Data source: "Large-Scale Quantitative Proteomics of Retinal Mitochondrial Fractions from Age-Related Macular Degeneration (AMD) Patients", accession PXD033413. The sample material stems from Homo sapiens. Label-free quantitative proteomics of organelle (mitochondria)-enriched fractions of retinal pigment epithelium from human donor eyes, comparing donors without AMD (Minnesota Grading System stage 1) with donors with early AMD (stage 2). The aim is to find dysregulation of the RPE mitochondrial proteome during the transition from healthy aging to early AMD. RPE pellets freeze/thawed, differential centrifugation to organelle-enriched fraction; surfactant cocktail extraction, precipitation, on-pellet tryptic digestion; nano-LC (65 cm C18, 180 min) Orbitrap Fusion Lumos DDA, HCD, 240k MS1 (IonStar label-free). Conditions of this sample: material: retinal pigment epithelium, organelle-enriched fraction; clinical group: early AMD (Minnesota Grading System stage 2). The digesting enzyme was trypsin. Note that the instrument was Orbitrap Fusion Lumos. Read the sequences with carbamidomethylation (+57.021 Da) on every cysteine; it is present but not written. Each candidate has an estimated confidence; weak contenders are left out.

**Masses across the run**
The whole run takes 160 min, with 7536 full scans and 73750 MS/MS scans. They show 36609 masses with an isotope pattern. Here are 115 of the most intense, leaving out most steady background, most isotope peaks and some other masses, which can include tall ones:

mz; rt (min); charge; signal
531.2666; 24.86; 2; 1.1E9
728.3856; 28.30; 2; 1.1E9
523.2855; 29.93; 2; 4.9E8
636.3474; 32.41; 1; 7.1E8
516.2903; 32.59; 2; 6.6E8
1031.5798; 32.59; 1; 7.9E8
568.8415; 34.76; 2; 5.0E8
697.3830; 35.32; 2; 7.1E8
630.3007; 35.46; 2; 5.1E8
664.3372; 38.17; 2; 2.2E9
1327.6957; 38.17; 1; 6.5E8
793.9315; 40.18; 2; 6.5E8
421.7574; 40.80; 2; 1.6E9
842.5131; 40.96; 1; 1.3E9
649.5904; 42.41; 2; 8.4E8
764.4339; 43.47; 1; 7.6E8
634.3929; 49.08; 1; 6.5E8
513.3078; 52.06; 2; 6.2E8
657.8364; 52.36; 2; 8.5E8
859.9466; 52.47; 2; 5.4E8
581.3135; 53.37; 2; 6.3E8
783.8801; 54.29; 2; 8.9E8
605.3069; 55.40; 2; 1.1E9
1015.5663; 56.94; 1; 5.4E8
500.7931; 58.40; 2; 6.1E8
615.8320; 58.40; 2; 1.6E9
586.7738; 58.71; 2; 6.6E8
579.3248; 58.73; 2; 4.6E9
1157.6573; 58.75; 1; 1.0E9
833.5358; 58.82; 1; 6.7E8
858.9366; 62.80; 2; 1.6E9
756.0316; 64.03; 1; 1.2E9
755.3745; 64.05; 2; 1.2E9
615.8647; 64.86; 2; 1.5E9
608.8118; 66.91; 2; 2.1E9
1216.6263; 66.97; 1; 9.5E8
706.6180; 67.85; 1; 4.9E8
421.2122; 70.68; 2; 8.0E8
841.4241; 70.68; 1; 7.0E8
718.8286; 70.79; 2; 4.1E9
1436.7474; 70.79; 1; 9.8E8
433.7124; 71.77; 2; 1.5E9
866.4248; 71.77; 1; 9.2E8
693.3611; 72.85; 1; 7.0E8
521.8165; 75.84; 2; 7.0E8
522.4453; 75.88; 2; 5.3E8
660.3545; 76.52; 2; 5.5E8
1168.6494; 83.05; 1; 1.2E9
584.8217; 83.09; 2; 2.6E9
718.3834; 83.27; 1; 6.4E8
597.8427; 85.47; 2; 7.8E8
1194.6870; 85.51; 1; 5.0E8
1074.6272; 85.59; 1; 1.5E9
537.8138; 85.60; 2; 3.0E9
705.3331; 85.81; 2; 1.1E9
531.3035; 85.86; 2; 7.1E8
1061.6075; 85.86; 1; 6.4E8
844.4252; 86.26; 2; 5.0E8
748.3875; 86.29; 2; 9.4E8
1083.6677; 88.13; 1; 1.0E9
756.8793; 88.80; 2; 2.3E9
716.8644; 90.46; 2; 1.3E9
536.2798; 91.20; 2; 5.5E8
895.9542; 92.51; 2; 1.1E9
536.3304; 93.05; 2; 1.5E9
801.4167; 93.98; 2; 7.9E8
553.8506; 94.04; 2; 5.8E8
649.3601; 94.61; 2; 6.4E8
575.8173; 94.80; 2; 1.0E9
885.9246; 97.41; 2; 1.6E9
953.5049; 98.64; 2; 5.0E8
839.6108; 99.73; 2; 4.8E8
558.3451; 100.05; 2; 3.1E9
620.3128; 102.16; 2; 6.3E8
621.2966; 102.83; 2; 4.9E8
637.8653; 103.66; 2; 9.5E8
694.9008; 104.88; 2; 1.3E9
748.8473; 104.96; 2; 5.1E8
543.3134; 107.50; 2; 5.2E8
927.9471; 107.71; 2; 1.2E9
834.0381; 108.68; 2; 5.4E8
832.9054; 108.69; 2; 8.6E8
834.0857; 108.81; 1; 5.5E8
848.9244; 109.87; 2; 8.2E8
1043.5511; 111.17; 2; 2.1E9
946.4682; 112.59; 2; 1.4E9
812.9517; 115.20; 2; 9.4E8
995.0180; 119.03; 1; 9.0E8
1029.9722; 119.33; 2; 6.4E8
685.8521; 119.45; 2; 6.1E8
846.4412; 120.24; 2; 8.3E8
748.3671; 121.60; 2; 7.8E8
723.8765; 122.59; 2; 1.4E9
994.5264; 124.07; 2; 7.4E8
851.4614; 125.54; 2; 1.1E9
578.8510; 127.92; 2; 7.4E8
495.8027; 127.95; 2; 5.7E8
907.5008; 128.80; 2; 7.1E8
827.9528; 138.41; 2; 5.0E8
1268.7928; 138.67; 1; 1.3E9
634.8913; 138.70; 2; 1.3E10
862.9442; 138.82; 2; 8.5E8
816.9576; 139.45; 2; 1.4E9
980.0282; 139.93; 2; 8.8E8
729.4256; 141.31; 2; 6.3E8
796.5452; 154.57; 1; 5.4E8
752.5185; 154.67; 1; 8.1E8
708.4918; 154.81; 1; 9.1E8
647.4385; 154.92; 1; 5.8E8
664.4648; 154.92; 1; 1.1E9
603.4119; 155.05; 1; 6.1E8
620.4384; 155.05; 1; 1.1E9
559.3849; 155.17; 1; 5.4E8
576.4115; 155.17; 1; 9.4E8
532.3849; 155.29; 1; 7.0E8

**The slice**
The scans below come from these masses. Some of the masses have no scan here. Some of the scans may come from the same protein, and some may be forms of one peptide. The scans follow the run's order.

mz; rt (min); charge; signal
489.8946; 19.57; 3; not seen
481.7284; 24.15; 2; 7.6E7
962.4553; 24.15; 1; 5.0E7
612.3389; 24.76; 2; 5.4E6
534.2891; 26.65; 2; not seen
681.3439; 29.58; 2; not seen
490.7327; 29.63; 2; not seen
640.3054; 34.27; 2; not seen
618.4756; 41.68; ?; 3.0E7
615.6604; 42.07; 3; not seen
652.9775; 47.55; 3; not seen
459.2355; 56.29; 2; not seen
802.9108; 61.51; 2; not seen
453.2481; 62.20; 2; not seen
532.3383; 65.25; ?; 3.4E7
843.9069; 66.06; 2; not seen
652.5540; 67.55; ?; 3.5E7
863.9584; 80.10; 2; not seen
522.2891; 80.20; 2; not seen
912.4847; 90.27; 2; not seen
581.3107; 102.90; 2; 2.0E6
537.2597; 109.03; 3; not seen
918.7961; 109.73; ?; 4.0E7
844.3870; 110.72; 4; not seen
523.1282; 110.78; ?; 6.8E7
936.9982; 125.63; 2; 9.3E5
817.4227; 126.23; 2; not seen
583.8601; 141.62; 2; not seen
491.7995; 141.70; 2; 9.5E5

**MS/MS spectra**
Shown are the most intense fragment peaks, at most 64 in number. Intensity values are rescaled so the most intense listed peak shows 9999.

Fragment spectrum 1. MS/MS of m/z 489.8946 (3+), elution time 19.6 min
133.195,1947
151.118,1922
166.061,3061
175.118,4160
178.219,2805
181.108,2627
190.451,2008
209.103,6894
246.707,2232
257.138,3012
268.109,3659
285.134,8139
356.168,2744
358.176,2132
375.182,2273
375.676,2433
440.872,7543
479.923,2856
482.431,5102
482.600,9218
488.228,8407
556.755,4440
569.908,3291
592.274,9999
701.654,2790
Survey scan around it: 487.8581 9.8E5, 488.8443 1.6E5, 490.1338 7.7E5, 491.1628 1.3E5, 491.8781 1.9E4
Ion assignments: 175.118: y1 +R, 375.182: y6^2, 488.228: y8^2 +PE, 556.755: y9^2 +H, 592.274: y10^2 +A, 440.872: y11^3 +H, 285.134: b2 +FH, 356.168: b3 +A, 257.138: a2, 181.108: internal HA-28, 209.103: internal HA
Proposed sequence: FHAHPESSERDR
Confidence in the match: 90%
From: Myomegalin (PDE4DIP, Q5VU43)

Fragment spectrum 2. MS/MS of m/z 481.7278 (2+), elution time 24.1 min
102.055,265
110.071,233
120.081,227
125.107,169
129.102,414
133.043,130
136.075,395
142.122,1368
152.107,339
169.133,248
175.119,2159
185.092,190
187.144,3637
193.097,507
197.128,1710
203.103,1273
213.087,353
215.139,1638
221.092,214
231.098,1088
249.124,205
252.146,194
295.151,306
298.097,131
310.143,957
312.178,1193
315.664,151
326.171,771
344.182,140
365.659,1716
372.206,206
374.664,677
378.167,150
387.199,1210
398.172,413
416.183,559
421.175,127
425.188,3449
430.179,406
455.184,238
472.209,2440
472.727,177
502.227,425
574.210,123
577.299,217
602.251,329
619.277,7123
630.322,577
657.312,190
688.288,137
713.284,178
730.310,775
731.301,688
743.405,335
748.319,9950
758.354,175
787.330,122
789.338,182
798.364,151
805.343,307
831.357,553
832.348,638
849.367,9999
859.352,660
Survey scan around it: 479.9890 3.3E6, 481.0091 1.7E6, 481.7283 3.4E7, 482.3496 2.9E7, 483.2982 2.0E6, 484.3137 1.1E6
Ion assignments: 175.119: y1 +R, 312.178: y2 +H, 472.209: y3 +C, 619.277: y4 +F, 310.143: y4^2, 748.319: y5 +E, 374.664: y5^2, 849.367: y6 +T, 425.188: y6^2, 215.139: b2 +IT, 344.182: b3 +E, 295.151: y2-17, 455.184: y3-17, 602.251: y4-17, 730.310: y5-18, 731.301: y5-17, 365.659: y5-18^2, 831.357: y6-18, 832.348: y6-17, 416.183: y6-18^2, 197.128: b2-18, 326.171: b3-18, 187.144: a2, 472.727: parent-18^2, 203.103: internal TE-28, 213.087: internal TE-18, 231.098: internal TE, 298.097: internal CH, 378.167: internal TEF, 574.210: internal EFCH, 102.055: E immonium, 110.071: H immonium, 120.081: F immonium, 133.043: C(cam) immonium
Proposed sequence: ITEFCHR
Confidence in the match: 99%
From: Protein disulfide-isomerase (P4HB, P07237)

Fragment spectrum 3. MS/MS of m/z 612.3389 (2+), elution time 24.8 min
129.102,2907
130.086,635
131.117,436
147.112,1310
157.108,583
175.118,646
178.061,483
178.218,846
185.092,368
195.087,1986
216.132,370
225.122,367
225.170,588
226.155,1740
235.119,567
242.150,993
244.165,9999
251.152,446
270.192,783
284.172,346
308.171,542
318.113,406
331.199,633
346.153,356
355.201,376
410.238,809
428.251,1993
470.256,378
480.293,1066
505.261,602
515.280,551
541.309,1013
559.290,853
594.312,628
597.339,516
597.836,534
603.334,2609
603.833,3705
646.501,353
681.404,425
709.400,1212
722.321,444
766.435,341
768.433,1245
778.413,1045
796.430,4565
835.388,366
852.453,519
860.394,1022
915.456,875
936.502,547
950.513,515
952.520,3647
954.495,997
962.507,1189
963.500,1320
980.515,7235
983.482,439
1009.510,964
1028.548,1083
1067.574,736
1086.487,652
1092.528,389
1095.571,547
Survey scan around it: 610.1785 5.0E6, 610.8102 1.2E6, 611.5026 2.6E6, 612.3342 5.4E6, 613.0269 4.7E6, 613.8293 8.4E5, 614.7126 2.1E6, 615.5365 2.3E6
Ion assignments: 147.112: y1 +K, 244.165: y2 +P, 331.199: y3 +S, 428.251: y4 +P, 515.280: y5 +S, 954.495: y10, 1067.574: y11 +L, 270.192: b2 +RL, 541.309: b5 +PSS, 709.400: b7 +PA, 355.201: b7^2, 796.430: b8 +S, 980.515: b10 +PS, 129.102: y1-18, 130.086: y1-17, 226.155: y2-18, 410.238: y4-18, 778.413: b8-18, 962.507: b10-18, 963.500: b10-17, 681.404: a7, 768.433: a8, 952.520: a10, 603.334: parent-18^2, 603.833: parent-17^2, 185.092: internal PS
Proposed sequence: RLPSSPASPSPK
Confidence in the match: 99%
From: Band 4.1-like protein 1 (EPB41L1, Q9H4G0)

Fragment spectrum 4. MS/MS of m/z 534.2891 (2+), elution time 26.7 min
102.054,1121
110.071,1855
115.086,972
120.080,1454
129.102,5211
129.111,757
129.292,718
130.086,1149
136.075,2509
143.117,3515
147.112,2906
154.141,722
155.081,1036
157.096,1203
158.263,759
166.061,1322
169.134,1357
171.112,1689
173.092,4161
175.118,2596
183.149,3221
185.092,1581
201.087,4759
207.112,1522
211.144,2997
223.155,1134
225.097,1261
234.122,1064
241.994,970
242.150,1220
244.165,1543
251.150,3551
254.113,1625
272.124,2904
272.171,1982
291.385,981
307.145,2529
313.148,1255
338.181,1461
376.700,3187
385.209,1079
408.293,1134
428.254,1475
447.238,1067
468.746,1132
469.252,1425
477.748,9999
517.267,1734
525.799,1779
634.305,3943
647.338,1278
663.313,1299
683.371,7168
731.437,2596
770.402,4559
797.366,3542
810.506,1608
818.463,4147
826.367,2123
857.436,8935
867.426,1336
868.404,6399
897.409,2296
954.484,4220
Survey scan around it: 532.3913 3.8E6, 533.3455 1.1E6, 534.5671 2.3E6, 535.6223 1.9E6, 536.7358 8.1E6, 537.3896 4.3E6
Compared with scan 3, this peptide measures about 156.10 Da lighter. The peaks in common include that scan's y1, y2, y4 and y10. Shifted by that mass: scan 3's b5 to 385.209 (b4 here).
Ion assignments: 147.112: y1 +K, 244.165: y2 +P, 428.254: y4 +PS, 683.371: y7 +PAS, 770.402: y8 +S, 857.436: y9 +S, 954.484: y10 +P, 477.748: y10^2, 211.144: b2 +LP, 385.209: b4 +SS, 129.102: y1-18, 130.086: y1-17, 376.700: y8-18^2, 468.746: y10-18^2, 183.149: a2
Proposed sequence: LPSSPASPSPK
Confidence in the match: 99%
From: Band 4.1-like protein 1 (EPB41L1, Q9H4G0)
Apparently also in the isolation window: AEAYGDSLDK/2 at m/z 534.74, with 201.087: b2, 272.124: b3, 634.305: y6, 797.366: y7, 868.404: y8

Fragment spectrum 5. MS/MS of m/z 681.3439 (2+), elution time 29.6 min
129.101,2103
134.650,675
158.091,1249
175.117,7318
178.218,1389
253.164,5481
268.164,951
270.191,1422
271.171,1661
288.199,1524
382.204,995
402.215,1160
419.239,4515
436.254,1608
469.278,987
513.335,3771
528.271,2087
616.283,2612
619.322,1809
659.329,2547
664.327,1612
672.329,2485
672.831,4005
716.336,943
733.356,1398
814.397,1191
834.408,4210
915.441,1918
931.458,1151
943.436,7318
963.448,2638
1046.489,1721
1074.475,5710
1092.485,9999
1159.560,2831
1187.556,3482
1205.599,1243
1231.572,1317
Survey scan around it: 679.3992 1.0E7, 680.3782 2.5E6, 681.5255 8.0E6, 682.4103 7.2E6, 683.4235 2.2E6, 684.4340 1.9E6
Ion assignments: 175.117: y1 +R, 288.199: y2 +L, 419.239: y3 +M, 619.322: y5 +AE, 733.356: y6 +N, 834.408: y7 +T, 963.448: y8 +E, 1092.485: y9 +E, 270.191: b2 +LR, 528.271: b4 +EE, 814.397: b7 +TNA, 943.436: b8 +E, 1074.475: b9 +M, 1187.556: b10 +L, 158.091: y1-17, 271.171: y2-17, 402.215: y3-17, 716.336: y6-17, 1231.572: y10-17, 616.283: y10-17^2, 253.164: b2-17, 382.204: b3-17, 915.441: a8, 1046.489: a9, 1159.560: a10, 672.329: parent-18^2, 672.831: parent-17^2
Proposed sequence: LREETNAEMLR
Confidence in the match: 99%
From: GRAM domain-containing protein 4 (GRAMD4, Q6IC98)

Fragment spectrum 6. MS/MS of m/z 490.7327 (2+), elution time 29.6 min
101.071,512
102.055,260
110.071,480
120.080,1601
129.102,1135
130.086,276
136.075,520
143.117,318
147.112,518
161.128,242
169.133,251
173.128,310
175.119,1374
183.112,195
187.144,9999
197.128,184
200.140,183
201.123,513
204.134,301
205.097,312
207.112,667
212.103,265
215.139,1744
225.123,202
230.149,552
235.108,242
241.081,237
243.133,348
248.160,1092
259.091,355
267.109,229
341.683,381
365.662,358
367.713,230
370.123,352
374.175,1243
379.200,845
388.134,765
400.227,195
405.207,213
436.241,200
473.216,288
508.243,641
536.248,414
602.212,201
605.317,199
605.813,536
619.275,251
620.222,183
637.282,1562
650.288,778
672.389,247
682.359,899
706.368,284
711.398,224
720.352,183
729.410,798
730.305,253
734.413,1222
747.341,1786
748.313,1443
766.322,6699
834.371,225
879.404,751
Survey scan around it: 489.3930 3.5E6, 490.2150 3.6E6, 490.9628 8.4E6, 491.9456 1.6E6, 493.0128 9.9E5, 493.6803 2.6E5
Ion assignments: 147.112: y1 +K, 248.160: y2 +T, 379.200: y3 +M, 508.243: y4 +E, 637.282: y5 +E, 766.322: y6 +E, 879.404: y7 +L, 215.139: b2 +TL, 473.216: b4 +EE, 129.102: y1-18, 130.086: y1-17, 230.149: y2-18, 619.275: y5-18, 748.313: y6-18, 197.128: b2-18, 187.144: a2, 225.123: internal LE-18, 241.081: internal EE-18, 243.133: internal LE, 259.091: internal EE, 370.123: internal EEE-18, 388.134: internal EEE, 102.055: E immonium
Proposed sequence: TLEEEMTK
Confidence in the match: 99%
From: Protein disulfide-isomerase (P4HB, P07237)

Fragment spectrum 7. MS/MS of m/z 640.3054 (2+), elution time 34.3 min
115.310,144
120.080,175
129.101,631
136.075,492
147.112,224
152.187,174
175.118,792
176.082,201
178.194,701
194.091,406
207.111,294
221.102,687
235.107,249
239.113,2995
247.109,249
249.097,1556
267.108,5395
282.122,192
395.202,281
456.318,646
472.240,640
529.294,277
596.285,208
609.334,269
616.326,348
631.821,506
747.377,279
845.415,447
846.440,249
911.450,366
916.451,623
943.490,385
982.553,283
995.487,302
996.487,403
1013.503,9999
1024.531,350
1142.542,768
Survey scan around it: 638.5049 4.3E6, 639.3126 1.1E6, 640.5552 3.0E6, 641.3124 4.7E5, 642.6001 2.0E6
Ion assignments: 175.118: y1 +R, 609.334: y5, 916.451: y8 +SGY, 1013.503: y9 +P, 1142.542: y10 +E, 267.108: b2 +HE, 995.487: y9-18, 249.097: b2-18, 239.113: a2, 120.080: F immonium, 136.075: Y immonium
Proposed sequence: HEPSGYSTVFR
Confidence in the match: 99%
From: Sortilin-related receptor (SORL1, Q92673)

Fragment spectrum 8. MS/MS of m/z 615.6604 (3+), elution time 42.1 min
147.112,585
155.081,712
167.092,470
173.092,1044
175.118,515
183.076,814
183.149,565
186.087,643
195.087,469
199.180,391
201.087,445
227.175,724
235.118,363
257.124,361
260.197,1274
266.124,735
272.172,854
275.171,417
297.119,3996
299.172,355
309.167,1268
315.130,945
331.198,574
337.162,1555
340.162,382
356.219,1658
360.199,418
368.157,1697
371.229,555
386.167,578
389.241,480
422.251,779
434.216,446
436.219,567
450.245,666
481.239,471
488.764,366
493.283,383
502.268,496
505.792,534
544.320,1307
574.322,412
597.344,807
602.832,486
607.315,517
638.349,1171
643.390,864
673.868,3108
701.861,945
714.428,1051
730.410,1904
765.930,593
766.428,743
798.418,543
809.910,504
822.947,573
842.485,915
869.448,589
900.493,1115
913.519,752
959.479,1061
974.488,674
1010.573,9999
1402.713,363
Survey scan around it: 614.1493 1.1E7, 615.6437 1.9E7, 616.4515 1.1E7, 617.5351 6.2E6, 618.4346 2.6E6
Ion assignments: 175.118: y1 +R, 360.199: y3 +NA, 544.320: y5 +AI, 643.390: y6 +V, 714.428: y7 +A, 842.485: y8 +Q, 913.519: y9 +A, 1010.573: y10 +P, 505.792: y10^2, 574.322: y11^2 +H, 602.832: y12^2 +G, 638.349: y13^2 +A, 673.868: y14^2 +A, 730.410: y15^2 +L, 765.930: y16^2 +A, 822.947: y17^2 +N, 201.087: b2 +EA, 315.130: b3 +N, 386.167: b4 +A, 183.076: b2-18, 297.119: b3-18, 368.157: b4-18, 481.239: b5-18, 173.092: a2, 167.092: internal GH-28, 186.087: internal AN, 195.087: internal GH, 235.118: internal HP, 257.124: internal ANA, 266.124: internal AGH, 299.172: internal NAL, 337.162: internal AAGH, 434.216: internal HPAQ, 766.428: y16^2 isotope
Proposed sequence: EANALAAGHPAQAVAINAR
Confidence in the match: 99%
From: Spectrin beta chain, non-erythrocytic 2 (SPTBN2, O15020)

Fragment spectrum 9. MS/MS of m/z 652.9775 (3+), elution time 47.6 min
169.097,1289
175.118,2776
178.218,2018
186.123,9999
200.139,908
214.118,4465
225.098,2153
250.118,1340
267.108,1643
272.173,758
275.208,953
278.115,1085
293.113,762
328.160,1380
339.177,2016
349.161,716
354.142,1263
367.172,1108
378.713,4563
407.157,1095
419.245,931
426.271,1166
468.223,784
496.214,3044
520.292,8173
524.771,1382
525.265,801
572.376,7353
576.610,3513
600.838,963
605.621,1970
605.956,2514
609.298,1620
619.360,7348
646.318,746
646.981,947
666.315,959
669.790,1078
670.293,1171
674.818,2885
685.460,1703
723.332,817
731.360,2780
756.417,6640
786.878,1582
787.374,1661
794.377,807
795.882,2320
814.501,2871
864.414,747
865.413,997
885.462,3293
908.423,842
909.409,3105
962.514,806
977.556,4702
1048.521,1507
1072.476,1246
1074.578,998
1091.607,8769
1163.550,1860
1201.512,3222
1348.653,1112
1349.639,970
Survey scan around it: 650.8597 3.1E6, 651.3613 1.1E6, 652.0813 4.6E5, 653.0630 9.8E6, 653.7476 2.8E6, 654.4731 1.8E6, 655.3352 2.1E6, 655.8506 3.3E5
Ion assignments: 175.118: y1 +R, 419.245: y3 +ML, 520.292: y4 +T, 619.360: y5 +V, 756.417: y6 +H, 378.713: y6^2, 885.462: y7 +E, 1048.521: y8 +Y, 524.771: y8^2, 1163.550: y9 +D, 674.818: y11^2 +GQ, 731.360: y12^2 +L, 795.882: y13^2 +E, 864.414: y14^2 +H, 576.610: y14^3, 605.621: y15^3 +S, 367.172: b4, 496.214: b5 +E, 609.298: b6 +L, 666.315: b7 +G, 794.377: b8 +Q, 909.409: b9 +D, 1072.476: b10 +Y, 1201.512: b11 +E, 669.790: b12^2 +H, 786.878: y13-18^2, 787.374: y13-17^2, 349.161: b4-18, 339.177: a4, 468.223: a5, 646.981: parent-18^3, 225.098: internal SH, 267.108: internal HE, 293.113: internal YE, 354.142: internal SHE, 407.157: internal QDY, 605.956: y15^3 isotope, 670.293: b12^2 isotope
Proposed sequence: AASHELGQDYEHVTMLR
Confidence in the match: 99%
From: Spectrin beta chain, non-erythrocytic 2 (SPTBN2, O15020)

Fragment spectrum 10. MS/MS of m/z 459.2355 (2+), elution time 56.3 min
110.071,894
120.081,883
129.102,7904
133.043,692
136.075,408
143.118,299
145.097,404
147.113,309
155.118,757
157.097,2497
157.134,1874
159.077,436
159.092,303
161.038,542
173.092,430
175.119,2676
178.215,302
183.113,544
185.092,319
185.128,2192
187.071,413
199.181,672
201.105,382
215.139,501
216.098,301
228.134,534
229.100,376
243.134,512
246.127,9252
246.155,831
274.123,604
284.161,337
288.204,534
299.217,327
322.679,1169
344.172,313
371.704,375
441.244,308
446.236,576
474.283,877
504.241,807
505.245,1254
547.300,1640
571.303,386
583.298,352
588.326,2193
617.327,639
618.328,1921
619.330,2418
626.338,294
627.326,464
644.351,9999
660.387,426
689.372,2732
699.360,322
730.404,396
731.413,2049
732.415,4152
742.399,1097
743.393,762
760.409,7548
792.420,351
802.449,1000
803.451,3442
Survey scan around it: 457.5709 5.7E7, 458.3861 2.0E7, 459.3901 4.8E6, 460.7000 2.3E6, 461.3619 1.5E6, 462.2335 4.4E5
Ion assignments: 175.119: y1 +R, 547.300: y4 +SVW, 644.351: y5 +P, 322.679: y5^2, 274.123: b2 +CI, 344.172: y2-17, 626.338: y5-18, 627.326: y5-17, 133.043: a1, 246.127: a2, 284.161: internal PSV, 159.092: W immonium
Proposed sequence: CIPSVWR
Confidence in the match: 75%
From: Low-density lipoprotein receptor-related protein 8 (LRP8, Q14114), if the peptide is right

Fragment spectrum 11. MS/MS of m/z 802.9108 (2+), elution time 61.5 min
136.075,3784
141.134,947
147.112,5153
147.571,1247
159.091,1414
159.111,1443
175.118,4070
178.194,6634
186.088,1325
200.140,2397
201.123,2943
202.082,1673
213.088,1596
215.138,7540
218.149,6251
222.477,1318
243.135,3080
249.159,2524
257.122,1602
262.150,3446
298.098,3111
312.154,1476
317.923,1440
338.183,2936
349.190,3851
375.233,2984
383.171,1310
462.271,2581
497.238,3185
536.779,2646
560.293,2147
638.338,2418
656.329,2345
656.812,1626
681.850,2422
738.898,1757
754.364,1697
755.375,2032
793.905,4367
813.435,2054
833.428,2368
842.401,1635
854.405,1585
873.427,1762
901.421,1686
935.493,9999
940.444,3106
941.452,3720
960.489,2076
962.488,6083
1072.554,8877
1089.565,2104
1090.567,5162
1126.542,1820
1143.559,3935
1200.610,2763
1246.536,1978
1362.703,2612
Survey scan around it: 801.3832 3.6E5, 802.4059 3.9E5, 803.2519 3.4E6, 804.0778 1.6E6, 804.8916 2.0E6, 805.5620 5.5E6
Ion assignments: 147.112: y1 +K, 218.149: y2 +A, 349.190: y3 +M, 462.271: y4 +L, 833.428: y7 +ELE, 962.488: y8 +E, 1090.567: y9 +K, 638.338: y11^2 +NA, 1362.703: y12 +S, 681.850: y12^2, 243.135: b2 +EL, 901.421: b8, 1143.559: b10 +LE, 200.140: y2-18, 201.123: y2-17, 1072.554: y9-18, 536.779: y9-18^2, 312.154: b3-18, 497.238: b5-18, 754.364: b7-18, 1126.542: b10-17, 215.138: a2, 873.427: a8, 793.905: parent-18^2, 186.088: internal NA, 202.082: internal SN
Proposed sequence: ELSNAKEELELMAK
Confidence in the match: 99%
From: Myomegalin (PDE4DIP, Q5VU43)

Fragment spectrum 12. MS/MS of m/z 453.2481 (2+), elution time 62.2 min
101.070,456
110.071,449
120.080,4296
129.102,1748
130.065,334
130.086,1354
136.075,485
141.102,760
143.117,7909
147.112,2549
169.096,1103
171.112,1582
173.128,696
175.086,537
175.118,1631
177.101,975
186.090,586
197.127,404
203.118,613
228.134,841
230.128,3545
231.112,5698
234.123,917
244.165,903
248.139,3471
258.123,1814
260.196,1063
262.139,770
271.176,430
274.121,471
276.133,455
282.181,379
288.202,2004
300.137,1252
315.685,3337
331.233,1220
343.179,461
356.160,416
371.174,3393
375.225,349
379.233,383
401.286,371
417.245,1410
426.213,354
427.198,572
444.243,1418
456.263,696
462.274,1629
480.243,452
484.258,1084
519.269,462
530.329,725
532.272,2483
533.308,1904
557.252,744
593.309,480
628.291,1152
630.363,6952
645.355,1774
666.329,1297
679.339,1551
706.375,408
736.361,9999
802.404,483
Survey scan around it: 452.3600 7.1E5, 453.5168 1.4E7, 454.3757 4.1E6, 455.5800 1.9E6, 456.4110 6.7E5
Ion assignments: 147.112: y1 +K, 260.196: y2 +L, 331.233: y3 +A, 462.274: y4 +M, 533.308: y5 +A, 630.363: y6 +P, 315.685: y6^2, 276.133: b2 +QF, 129.102: y1-18, 130.086: y1-17, 258.123: b2-18, 356.160: b3-17, 426.213: b4-18, 427.198: b4-17, 557.252: b5-18, 628.291: b6-18, 101.070: a1, 248.139: a2, 444.243: parent-18^2, 274.121: internal AMA, 300.137: internal PAM, 371.174: internal PAMA, 484.258: internal PAMAL, 120.080: F immonium
Proposed sequence: QFPAMALK
Confidence in the match: 99%
From: Serine/threonine-protein kinase Sgk3 (SGK3, Q96BR1)

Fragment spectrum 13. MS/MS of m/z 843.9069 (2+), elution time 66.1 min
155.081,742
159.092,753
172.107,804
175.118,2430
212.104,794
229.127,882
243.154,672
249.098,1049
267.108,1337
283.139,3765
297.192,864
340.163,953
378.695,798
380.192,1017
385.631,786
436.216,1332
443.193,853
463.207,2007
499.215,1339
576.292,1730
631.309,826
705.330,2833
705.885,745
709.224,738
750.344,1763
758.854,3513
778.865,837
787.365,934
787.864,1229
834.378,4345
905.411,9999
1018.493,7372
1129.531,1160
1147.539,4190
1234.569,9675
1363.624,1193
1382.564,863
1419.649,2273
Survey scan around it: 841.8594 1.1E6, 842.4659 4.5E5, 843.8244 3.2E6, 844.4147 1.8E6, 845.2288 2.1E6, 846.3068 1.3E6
Ion assignments: 175.118: y1 +R, 463.207: y3 +CQ, 576.292: y4 +L, 705.330: y5 +E, 834.378: y6 +E, 905.411: y7 +A, 1018.493: y8 +I, 1147.539: y9 +E, 1234.569: y10 +S, 1419.649: y12 +GQ, 758.854: y13^2 +P, 787.365: y14^2 +G, 1129.531: y9-18, 750.344: y13-17^2, 436.216: b5-17, 155.081: internal GP, 212.104: internal GPG, 283.139: internal PGQ, 340.163: internal GPGQ, 499.215: internal PGQSE, 787.864: y14^2 isotope
Proposed sequence: LGPGQSEIAEELCQR
Confidence in the match: 99%
From: Myomegalin (PDE4DIP, Q5VU43)

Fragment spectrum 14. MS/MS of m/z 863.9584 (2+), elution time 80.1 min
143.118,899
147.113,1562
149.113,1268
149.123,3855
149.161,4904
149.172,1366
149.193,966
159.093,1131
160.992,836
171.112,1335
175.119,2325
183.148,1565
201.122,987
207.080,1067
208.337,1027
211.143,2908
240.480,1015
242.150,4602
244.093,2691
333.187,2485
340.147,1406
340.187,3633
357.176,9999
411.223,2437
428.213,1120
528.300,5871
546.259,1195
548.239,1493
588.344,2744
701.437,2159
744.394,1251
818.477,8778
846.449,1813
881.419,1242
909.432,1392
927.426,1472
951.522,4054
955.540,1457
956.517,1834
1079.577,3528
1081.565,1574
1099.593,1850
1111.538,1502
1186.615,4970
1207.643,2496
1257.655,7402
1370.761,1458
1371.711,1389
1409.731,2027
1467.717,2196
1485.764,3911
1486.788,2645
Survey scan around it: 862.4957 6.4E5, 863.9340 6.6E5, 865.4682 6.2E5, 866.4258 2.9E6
Ion assignments: 147.113: y1 +K, 818.477: y7, 955.540: y8 +H, 1099.593: y10 +GS, 1186.615: y11 +S, 1257.655: y12 +A, 1485.764: y14 +DI, 242.150: b2 +LQ, 357.176: b3 +D, 909.432: b9, 1467.717: b14, 1081.565: y10-18, 340.147: b3-17, 244.093: internal QD, 428.213: internal QDIA
Proposed sequence: LQDIASGSHPFSQVLK
Confidence in the match: 99%
From: NADH-ubiquinone oxidoreductase 75 kDa subunit, mitochondrial (NDUFS1, P28331)

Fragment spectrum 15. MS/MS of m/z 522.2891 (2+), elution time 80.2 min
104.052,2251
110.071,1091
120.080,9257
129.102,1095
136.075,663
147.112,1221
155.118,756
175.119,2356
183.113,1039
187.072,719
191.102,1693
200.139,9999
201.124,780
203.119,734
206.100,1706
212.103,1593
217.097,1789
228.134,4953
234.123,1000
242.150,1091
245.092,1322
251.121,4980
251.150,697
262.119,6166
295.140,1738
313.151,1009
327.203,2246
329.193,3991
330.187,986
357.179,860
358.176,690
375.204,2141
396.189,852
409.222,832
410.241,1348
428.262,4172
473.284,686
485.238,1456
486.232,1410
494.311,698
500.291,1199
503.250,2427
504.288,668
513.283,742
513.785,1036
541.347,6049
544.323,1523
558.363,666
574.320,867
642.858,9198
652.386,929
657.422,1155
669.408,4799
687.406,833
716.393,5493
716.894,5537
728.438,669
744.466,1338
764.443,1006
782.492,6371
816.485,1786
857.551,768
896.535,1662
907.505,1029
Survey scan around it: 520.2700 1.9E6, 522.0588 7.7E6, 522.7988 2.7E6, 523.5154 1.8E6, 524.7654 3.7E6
Ion assignments: none made
Proposed sequence: unknown
Part of the spectrum fits: FNLQLVGPR/2 at m/z 522.30, with 175.119: y1, 262.119: b2, 329.193: y3, 375.204: b3, 428.262: y4, 541.347: y5, 669.408: y6, 782.492: y7, 896.535: y8

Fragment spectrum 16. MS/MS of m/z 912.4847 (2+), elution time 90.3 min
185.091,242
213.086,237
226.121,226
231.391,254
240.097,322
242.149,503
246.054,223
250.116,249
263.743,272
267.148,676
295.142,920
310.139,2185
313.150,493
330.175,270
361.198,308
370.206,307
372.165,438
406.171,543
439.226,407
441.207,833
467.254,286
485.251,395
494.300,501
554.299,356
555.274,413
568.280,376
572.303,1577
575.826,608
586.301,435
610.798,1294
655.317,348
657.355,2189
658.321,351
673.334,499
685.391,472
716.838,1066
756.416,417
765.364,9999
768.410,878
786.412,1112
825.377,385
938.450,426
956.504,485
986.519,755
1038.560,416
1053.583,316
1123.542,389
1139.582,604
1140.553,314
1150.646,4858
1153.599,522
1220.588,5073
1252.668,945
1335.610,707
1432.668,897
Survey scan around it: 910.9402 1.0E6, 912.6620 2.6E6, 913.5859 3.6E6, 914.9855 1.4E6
Ion assignments: 572.303: y5, 685.391: y6 +L, 1038.560: y9 +PQQ, 372.165: b3 +FSH, 485.251: b4 +L, 586.301: b5 +T, 673.334: b6 +S, 786.412: b7 +L, 1139.582: b10 +PQQ, 1252.668: b11 +L, 242.149: y2-18, 370.206: y3-18, 554.299: y5-18, 555.274: y5-17, 568.280: b5-18, 655.317: b6-18, 768.410: b7-18
Proposed sequence: FSHLTSLPQQLPSQQL
Confidence in the match: 90%
From: La-related protein 1 (LARP1, Q6PKG0)

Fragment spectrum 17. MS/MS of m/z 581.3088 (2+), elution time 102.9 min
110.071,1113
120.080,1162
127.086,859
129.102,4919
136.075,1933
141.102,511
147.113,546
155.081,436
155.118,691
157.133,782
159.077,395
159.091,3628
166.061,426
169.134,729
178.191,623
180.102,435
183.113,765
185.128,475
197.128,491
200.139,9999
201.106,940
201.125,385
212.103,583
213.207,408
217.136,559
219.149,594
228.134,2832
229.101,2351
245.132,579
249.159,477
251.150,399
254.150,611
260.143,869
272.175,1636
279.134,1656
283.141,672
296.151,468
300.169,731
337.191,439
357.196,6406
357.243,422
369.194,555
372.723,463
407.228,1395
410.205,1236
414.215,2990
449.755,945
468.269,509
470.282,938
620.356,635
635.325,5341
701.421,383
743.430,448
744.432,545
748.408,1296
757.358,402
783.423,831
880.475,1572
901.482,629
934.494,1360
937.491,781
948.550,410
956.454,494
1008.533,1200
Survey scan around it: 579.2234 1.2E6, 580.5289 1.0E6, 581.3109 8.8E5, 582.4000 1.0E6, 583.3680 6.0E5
Ion assignments: 279.134: y2 +PY, 407.228: y3 +K, 635.325: y5 +PM, 748.408: y6 +I, 934.494: y7 +W, 228.134: b2 +NI, 414.215: b3 +W, 200.139: a2, 201.106: internal PM-28, 229.101: internal PM, 260.143: internal MK, 272.175: internal IW-28, 300.169: internal IW, 357.196: internal PMK, 470.282: internal IPMK, 136.075: Y immonium, 159.091: W immonium
Proposed sequence: NIWIPMKPY
Confidence in the match: 98%
From: ATP synthase F(0) complex subunit j, mitochondrial (ATP5MJ, P56378)

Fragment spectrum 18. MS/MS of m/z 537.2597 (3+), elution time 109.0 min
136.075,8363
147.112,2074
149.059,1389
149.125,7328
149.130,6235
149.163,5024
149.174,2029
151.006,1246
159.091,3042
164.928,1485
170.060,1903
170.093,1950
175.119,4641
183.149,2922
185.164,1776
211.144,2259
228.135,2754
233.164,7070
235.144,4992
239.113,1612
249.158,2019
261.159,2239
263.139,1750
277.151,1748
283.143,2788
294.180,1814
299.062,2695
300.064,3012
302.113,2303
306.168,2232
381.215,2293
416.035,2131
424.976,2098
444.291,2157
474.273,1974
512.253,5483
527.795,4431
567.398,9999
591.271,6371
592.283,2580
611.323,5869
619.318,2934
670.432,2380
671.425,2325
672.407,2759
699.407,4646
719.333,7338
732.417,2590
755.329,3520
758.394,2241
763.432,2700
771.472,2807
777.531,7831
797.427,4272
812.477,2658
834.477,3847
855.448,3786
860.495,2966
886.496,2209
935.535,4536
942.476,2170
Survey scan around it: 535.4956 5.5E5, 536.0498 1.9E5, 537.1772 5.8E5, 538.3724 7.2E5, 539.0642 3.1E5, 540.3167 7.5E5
Ion assignments: 147.112: y1 +K, 294.180: y2 +F, 381.215: y3 +S, 512.253: y4 +M, 611.323: y5 +V, 306.168: y5^2, 758.394: y6 +F, 855.448: y7 +P, 942.476: y8 +S, 755.329: b6, 277.151: y2-17, 159.091: W immonium
Proposed sequence: NMVHWSPFVMSFK
Confidence in the match: 99%
From: Inositol-trisphosphate 3-kinase B (ITPKB, P27987)

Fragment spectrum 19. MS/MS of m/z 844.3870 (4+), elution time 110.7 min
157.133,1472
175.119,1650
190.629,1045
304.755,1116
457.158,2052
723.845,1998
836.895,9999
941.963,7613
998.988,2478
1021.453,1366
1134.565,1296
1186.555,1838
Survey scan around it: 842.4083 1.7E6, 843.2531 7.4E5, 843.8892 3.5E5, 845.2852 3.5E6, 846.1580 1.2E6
Ion assignments: 175.119: y1 +R, 723.845: y13^2, 836.895: y15^2 +PE, 941.963: y17^2 +PL, 998.988: y18^2 +N, 157.133: a2, 457.158: internal PDED
Proposed sequence: AIFDTPDEDPNYNPLPEERPGGFAWGEGQR
Confidence in the match: 60%
From: Derlin-2 (DERL2, Q9GZP9), if the peptide is right

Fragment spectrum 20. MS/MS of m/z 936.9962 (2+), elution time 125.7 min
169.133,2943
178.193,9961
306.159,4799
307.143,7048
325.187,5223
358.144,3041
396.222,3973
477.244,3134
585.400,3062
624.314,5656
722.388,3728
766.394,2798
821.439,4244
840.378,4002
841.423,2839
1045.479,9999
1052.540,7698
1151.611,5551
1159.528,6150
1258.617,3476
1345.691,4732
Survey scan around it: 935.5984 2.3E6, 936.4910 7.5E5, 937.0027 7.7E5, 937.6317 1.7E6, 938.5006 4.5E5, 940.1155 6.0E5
Ion assignments: 307.143: y2 +CK, 477.244: y4 +GL, 624.314: y5 +F, 840.378: y7 +TD, 1052.540: y9 +VL, 1151.611: y10 +V, 1345.691: y12 +GH, 766.394: y14^2 +SV, 722.388: b7, 821.439: b8 +V
Proposed sequence: LLDSVGHVVLTDFGLCK
Confidence in the match: 99%
From: Serine/threonine-protein kinase Sgk3 (SGK3, Q96BR1)

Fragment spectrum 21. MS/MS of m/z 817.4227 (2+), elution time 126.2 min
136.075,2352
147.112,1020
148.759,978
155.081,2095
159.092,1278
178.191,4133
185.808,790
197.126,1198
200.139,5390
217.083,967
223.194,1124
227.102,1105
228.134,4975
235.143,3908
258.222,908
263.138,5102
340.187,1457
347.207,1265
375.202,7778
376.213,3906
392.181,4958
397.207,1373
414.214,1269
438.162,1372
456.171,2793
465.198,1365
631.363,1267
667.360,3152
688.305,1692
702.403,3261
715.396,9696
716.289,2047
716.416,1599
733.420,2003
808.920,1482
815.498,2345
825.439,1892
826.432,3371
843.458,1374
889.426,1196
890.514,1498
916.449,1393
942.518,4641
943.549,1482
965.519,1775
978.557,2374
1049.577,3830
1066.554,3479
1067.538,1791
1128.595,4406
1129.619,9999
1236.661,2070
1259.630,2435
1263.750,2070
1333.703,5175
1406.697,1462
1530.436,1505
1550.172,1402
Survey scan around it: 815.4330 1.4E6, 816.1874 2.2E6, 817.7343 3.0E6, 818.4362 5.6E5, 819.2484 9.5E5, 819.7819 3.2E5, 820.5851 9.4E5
Ion assignments: 147.112: y1 +K, 376.213: y3 +TQ, 715.396: y6 +PEI, 843.458: y7 +Q, 942.518: y8 +V, 1128.595: y9 +W, 1259.630: y10 +M, 1406.697: y11 +F, 228.134: b2 +NL, 375.202: b3 +F, 825.439: y7-18, 826.432: y7-17, 200.139: a2, 347.207: a3, 808.920: parent-17^2, 414.214: internal WVQ, 159.092: W immonium
Proposed sequence: NLFMWVQPEITQK
Confidence in the match: 99%
From: GRAM domain-containing protein 4 (GRAMD4, Q6IC98)

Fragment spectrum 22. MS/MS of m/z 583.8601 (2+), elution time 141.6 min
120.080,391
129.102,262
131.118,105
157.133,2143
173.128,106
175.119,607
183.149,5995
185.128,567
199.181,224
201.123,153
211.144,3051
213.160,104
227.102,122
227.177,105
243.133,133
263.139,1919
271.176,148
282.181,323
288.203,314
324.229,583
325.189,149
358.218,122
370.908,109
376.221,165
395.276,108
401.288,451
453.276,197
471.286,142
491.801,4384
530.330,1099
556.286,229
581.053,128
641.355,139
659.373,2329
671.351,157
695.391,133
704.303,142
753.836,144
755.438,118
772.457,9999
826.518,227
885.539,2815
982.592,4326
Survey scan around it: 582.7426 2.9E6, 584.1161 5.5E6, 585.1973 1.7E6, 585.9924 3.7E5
Ion assignments: 175.119: y1 +R, 288.203: y2 +L, 401.288: y3 +L, 530.330: y4 +E, 659.373: y5 +E, 772.457: y6 +L, 885.539: y7 +I, 982.592: y8 +P, 491.801: y8^2, 185.128: b2 +AL, 282.181: b3 +P, 271.176: y2-17, 641.355: y5-18, 157.133: a2, 183.149: internal LP-28, 199.181: internal IL-28, 211.144: internal LP, 227.177: internal IL, 243.133: internal LE, 324.229: internal LPI
Proposed sequence: ALPILEELLR
Confidence in the match: 99%
From: Protein O-mannosyl-transferase TMTC3 (TMTC3, Q6ZXV5)

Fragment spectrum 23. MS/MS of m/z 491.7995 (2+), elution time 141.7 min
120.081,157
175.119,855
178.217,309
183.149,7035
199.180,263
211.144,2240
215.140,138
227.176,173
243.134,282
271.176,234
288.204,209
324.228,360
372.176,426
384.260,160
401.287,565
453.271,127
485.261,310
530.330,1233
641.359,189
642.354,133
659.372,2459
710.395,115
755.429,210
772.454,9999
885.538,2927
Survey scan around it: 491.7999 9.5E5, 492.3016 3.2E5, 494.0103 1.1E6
Against scan 22, the neutral mass is about 184.12 Da lighter. The peaks in common include that scan's y1, y2, y3, y4, y5, y6 and y7.
Ion assignments: 175.119: y1 +R, 288.204: y2 +L, 401.287: y3 +L, 530.330: y4 +E, 659.372: y5 +E, 772.454: y6 +L, 885.538: y7 +I, 211.144: b2 +PI, 324.228: b3 +L, 453.271: b4 +E, 271.176: y2-17, 384.260: y3-17, 641.359: y5-18, 755.429: y6-17, 183.149: a2, 199.180: internal IL-28, 215.140: internal LE-28, 227.176: internal IL, 243.134: internal LE, 372.176: internal LEE, 485.261: internal ILEE
Proposed sequence: PILEELLR
Confidence in the match: 99%
From: Protein O-mannosyl-transferase TMTC3 (TMTC3, Q6ZXV5)

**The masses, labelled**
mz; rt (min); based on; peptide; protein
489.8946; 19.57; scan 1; FHAHPESSERDR; PDE4DIP
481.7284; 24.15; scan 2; ITEFCHR; P4HB
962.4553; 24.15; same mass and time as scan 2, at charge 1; ITEFCHR; P4HB
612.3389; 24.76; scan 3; RLPSSPASPSPK; EPB41L1
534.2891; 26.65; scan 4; LPSSPASPSPK; EPB41L1
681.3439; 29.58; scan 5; LREETNAEMLR; GRAMD4
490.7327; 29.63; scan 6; TLEEEMTK; P4HB
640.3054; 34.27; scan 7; HEPSGYSTVFR; SORL1
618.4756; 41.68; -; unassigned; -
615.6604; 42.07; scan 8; EANALAAGHPAQAVAINAR; SPTBN2
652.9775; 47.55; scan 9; AASHELGQDYEHVTMLR; SPTBN2
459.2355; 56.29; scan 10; CIPSVWR (uncertain); LRP8, if the peptide is right
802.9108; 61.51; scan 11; ELSNAKEELELMAK; PDE4DIP
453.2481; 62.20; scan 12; QFPAMALK; SGK3
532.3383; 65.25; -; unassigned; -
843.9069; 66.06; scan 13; LGPGQSEIAEELCQR; PDE4DIP
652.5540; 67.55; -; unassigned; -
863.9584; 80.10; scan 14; LQDIASGSHPFSQVLK; NDUFS1
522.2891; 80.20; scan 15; unassigned; -
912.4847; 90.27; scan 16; FSHLTSLPQQLPSQQL; LARP1
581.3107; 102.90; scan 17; NIWIPMKPY; ATP5MJ
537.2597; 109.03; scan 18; NMVHWSPFVMSFK; ITPKB
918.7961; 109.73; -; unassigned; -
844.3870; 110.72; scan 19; AIFDTPDEDPNYNPLPEERPGGFAWGEGQR (uncertain); DERL2, if the peptide is right
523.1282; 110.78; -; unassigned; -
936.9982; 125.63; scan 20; LLDSVGHVVLTDFGLCK; SGK3
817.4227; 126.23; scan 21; NLFMWVQPEITQK; GRAMD4
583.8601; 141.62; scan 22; ALPILEELLR; TMTC3
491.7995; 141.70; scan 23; PILEELLR; TMTC3

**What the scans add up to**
- Scans 1, 11 and 13: 3 peptides of Myomegalin (PDE4DIP, Q5VU43). These scans cover residues 605-619, 754-767 and 890-901 of its 2346 residues.
- Scans 2 and 6: 2 peptides of Protein disulfide-isomerase (P4HB, P07237). These scans cover residues 319-326 and 339-345 of its 508 residues.
- Scans 3 and 4: 2 peptides of Band 4.1-like protein 1 (EPB41L1, Q9H4G0). These scans cover residues 537-548 of its 881 residues.
- Scans 5 and 21: 2 peptides of GRAM domain-containing protein 4 (GRAMD4, Q6IC98). These scans cover residues 101-111 and 325-337 of its 578 residues.
- Scans 8 and 9: 2 peptides of Spectrin beta chain, non-erythrocytic 2 (SPTBN2, O15020). These scans cover residues 1021-1039 and 1717-1733 of its 2390 residues.
- Scans 12 and 20: 2 peptides of Serine/threonine-protein kinase Sgk3 (SGK3, Q96BR1). These scans cover residues 64-71 and 293-309 of its 496 residues.
- Scans 22 and 23: 2 peptides of Protein O-mannosyl-transferase TMTC3 (TMTC3, Q6ZXV5). These scans cover residues 722-731 of its 915 residues.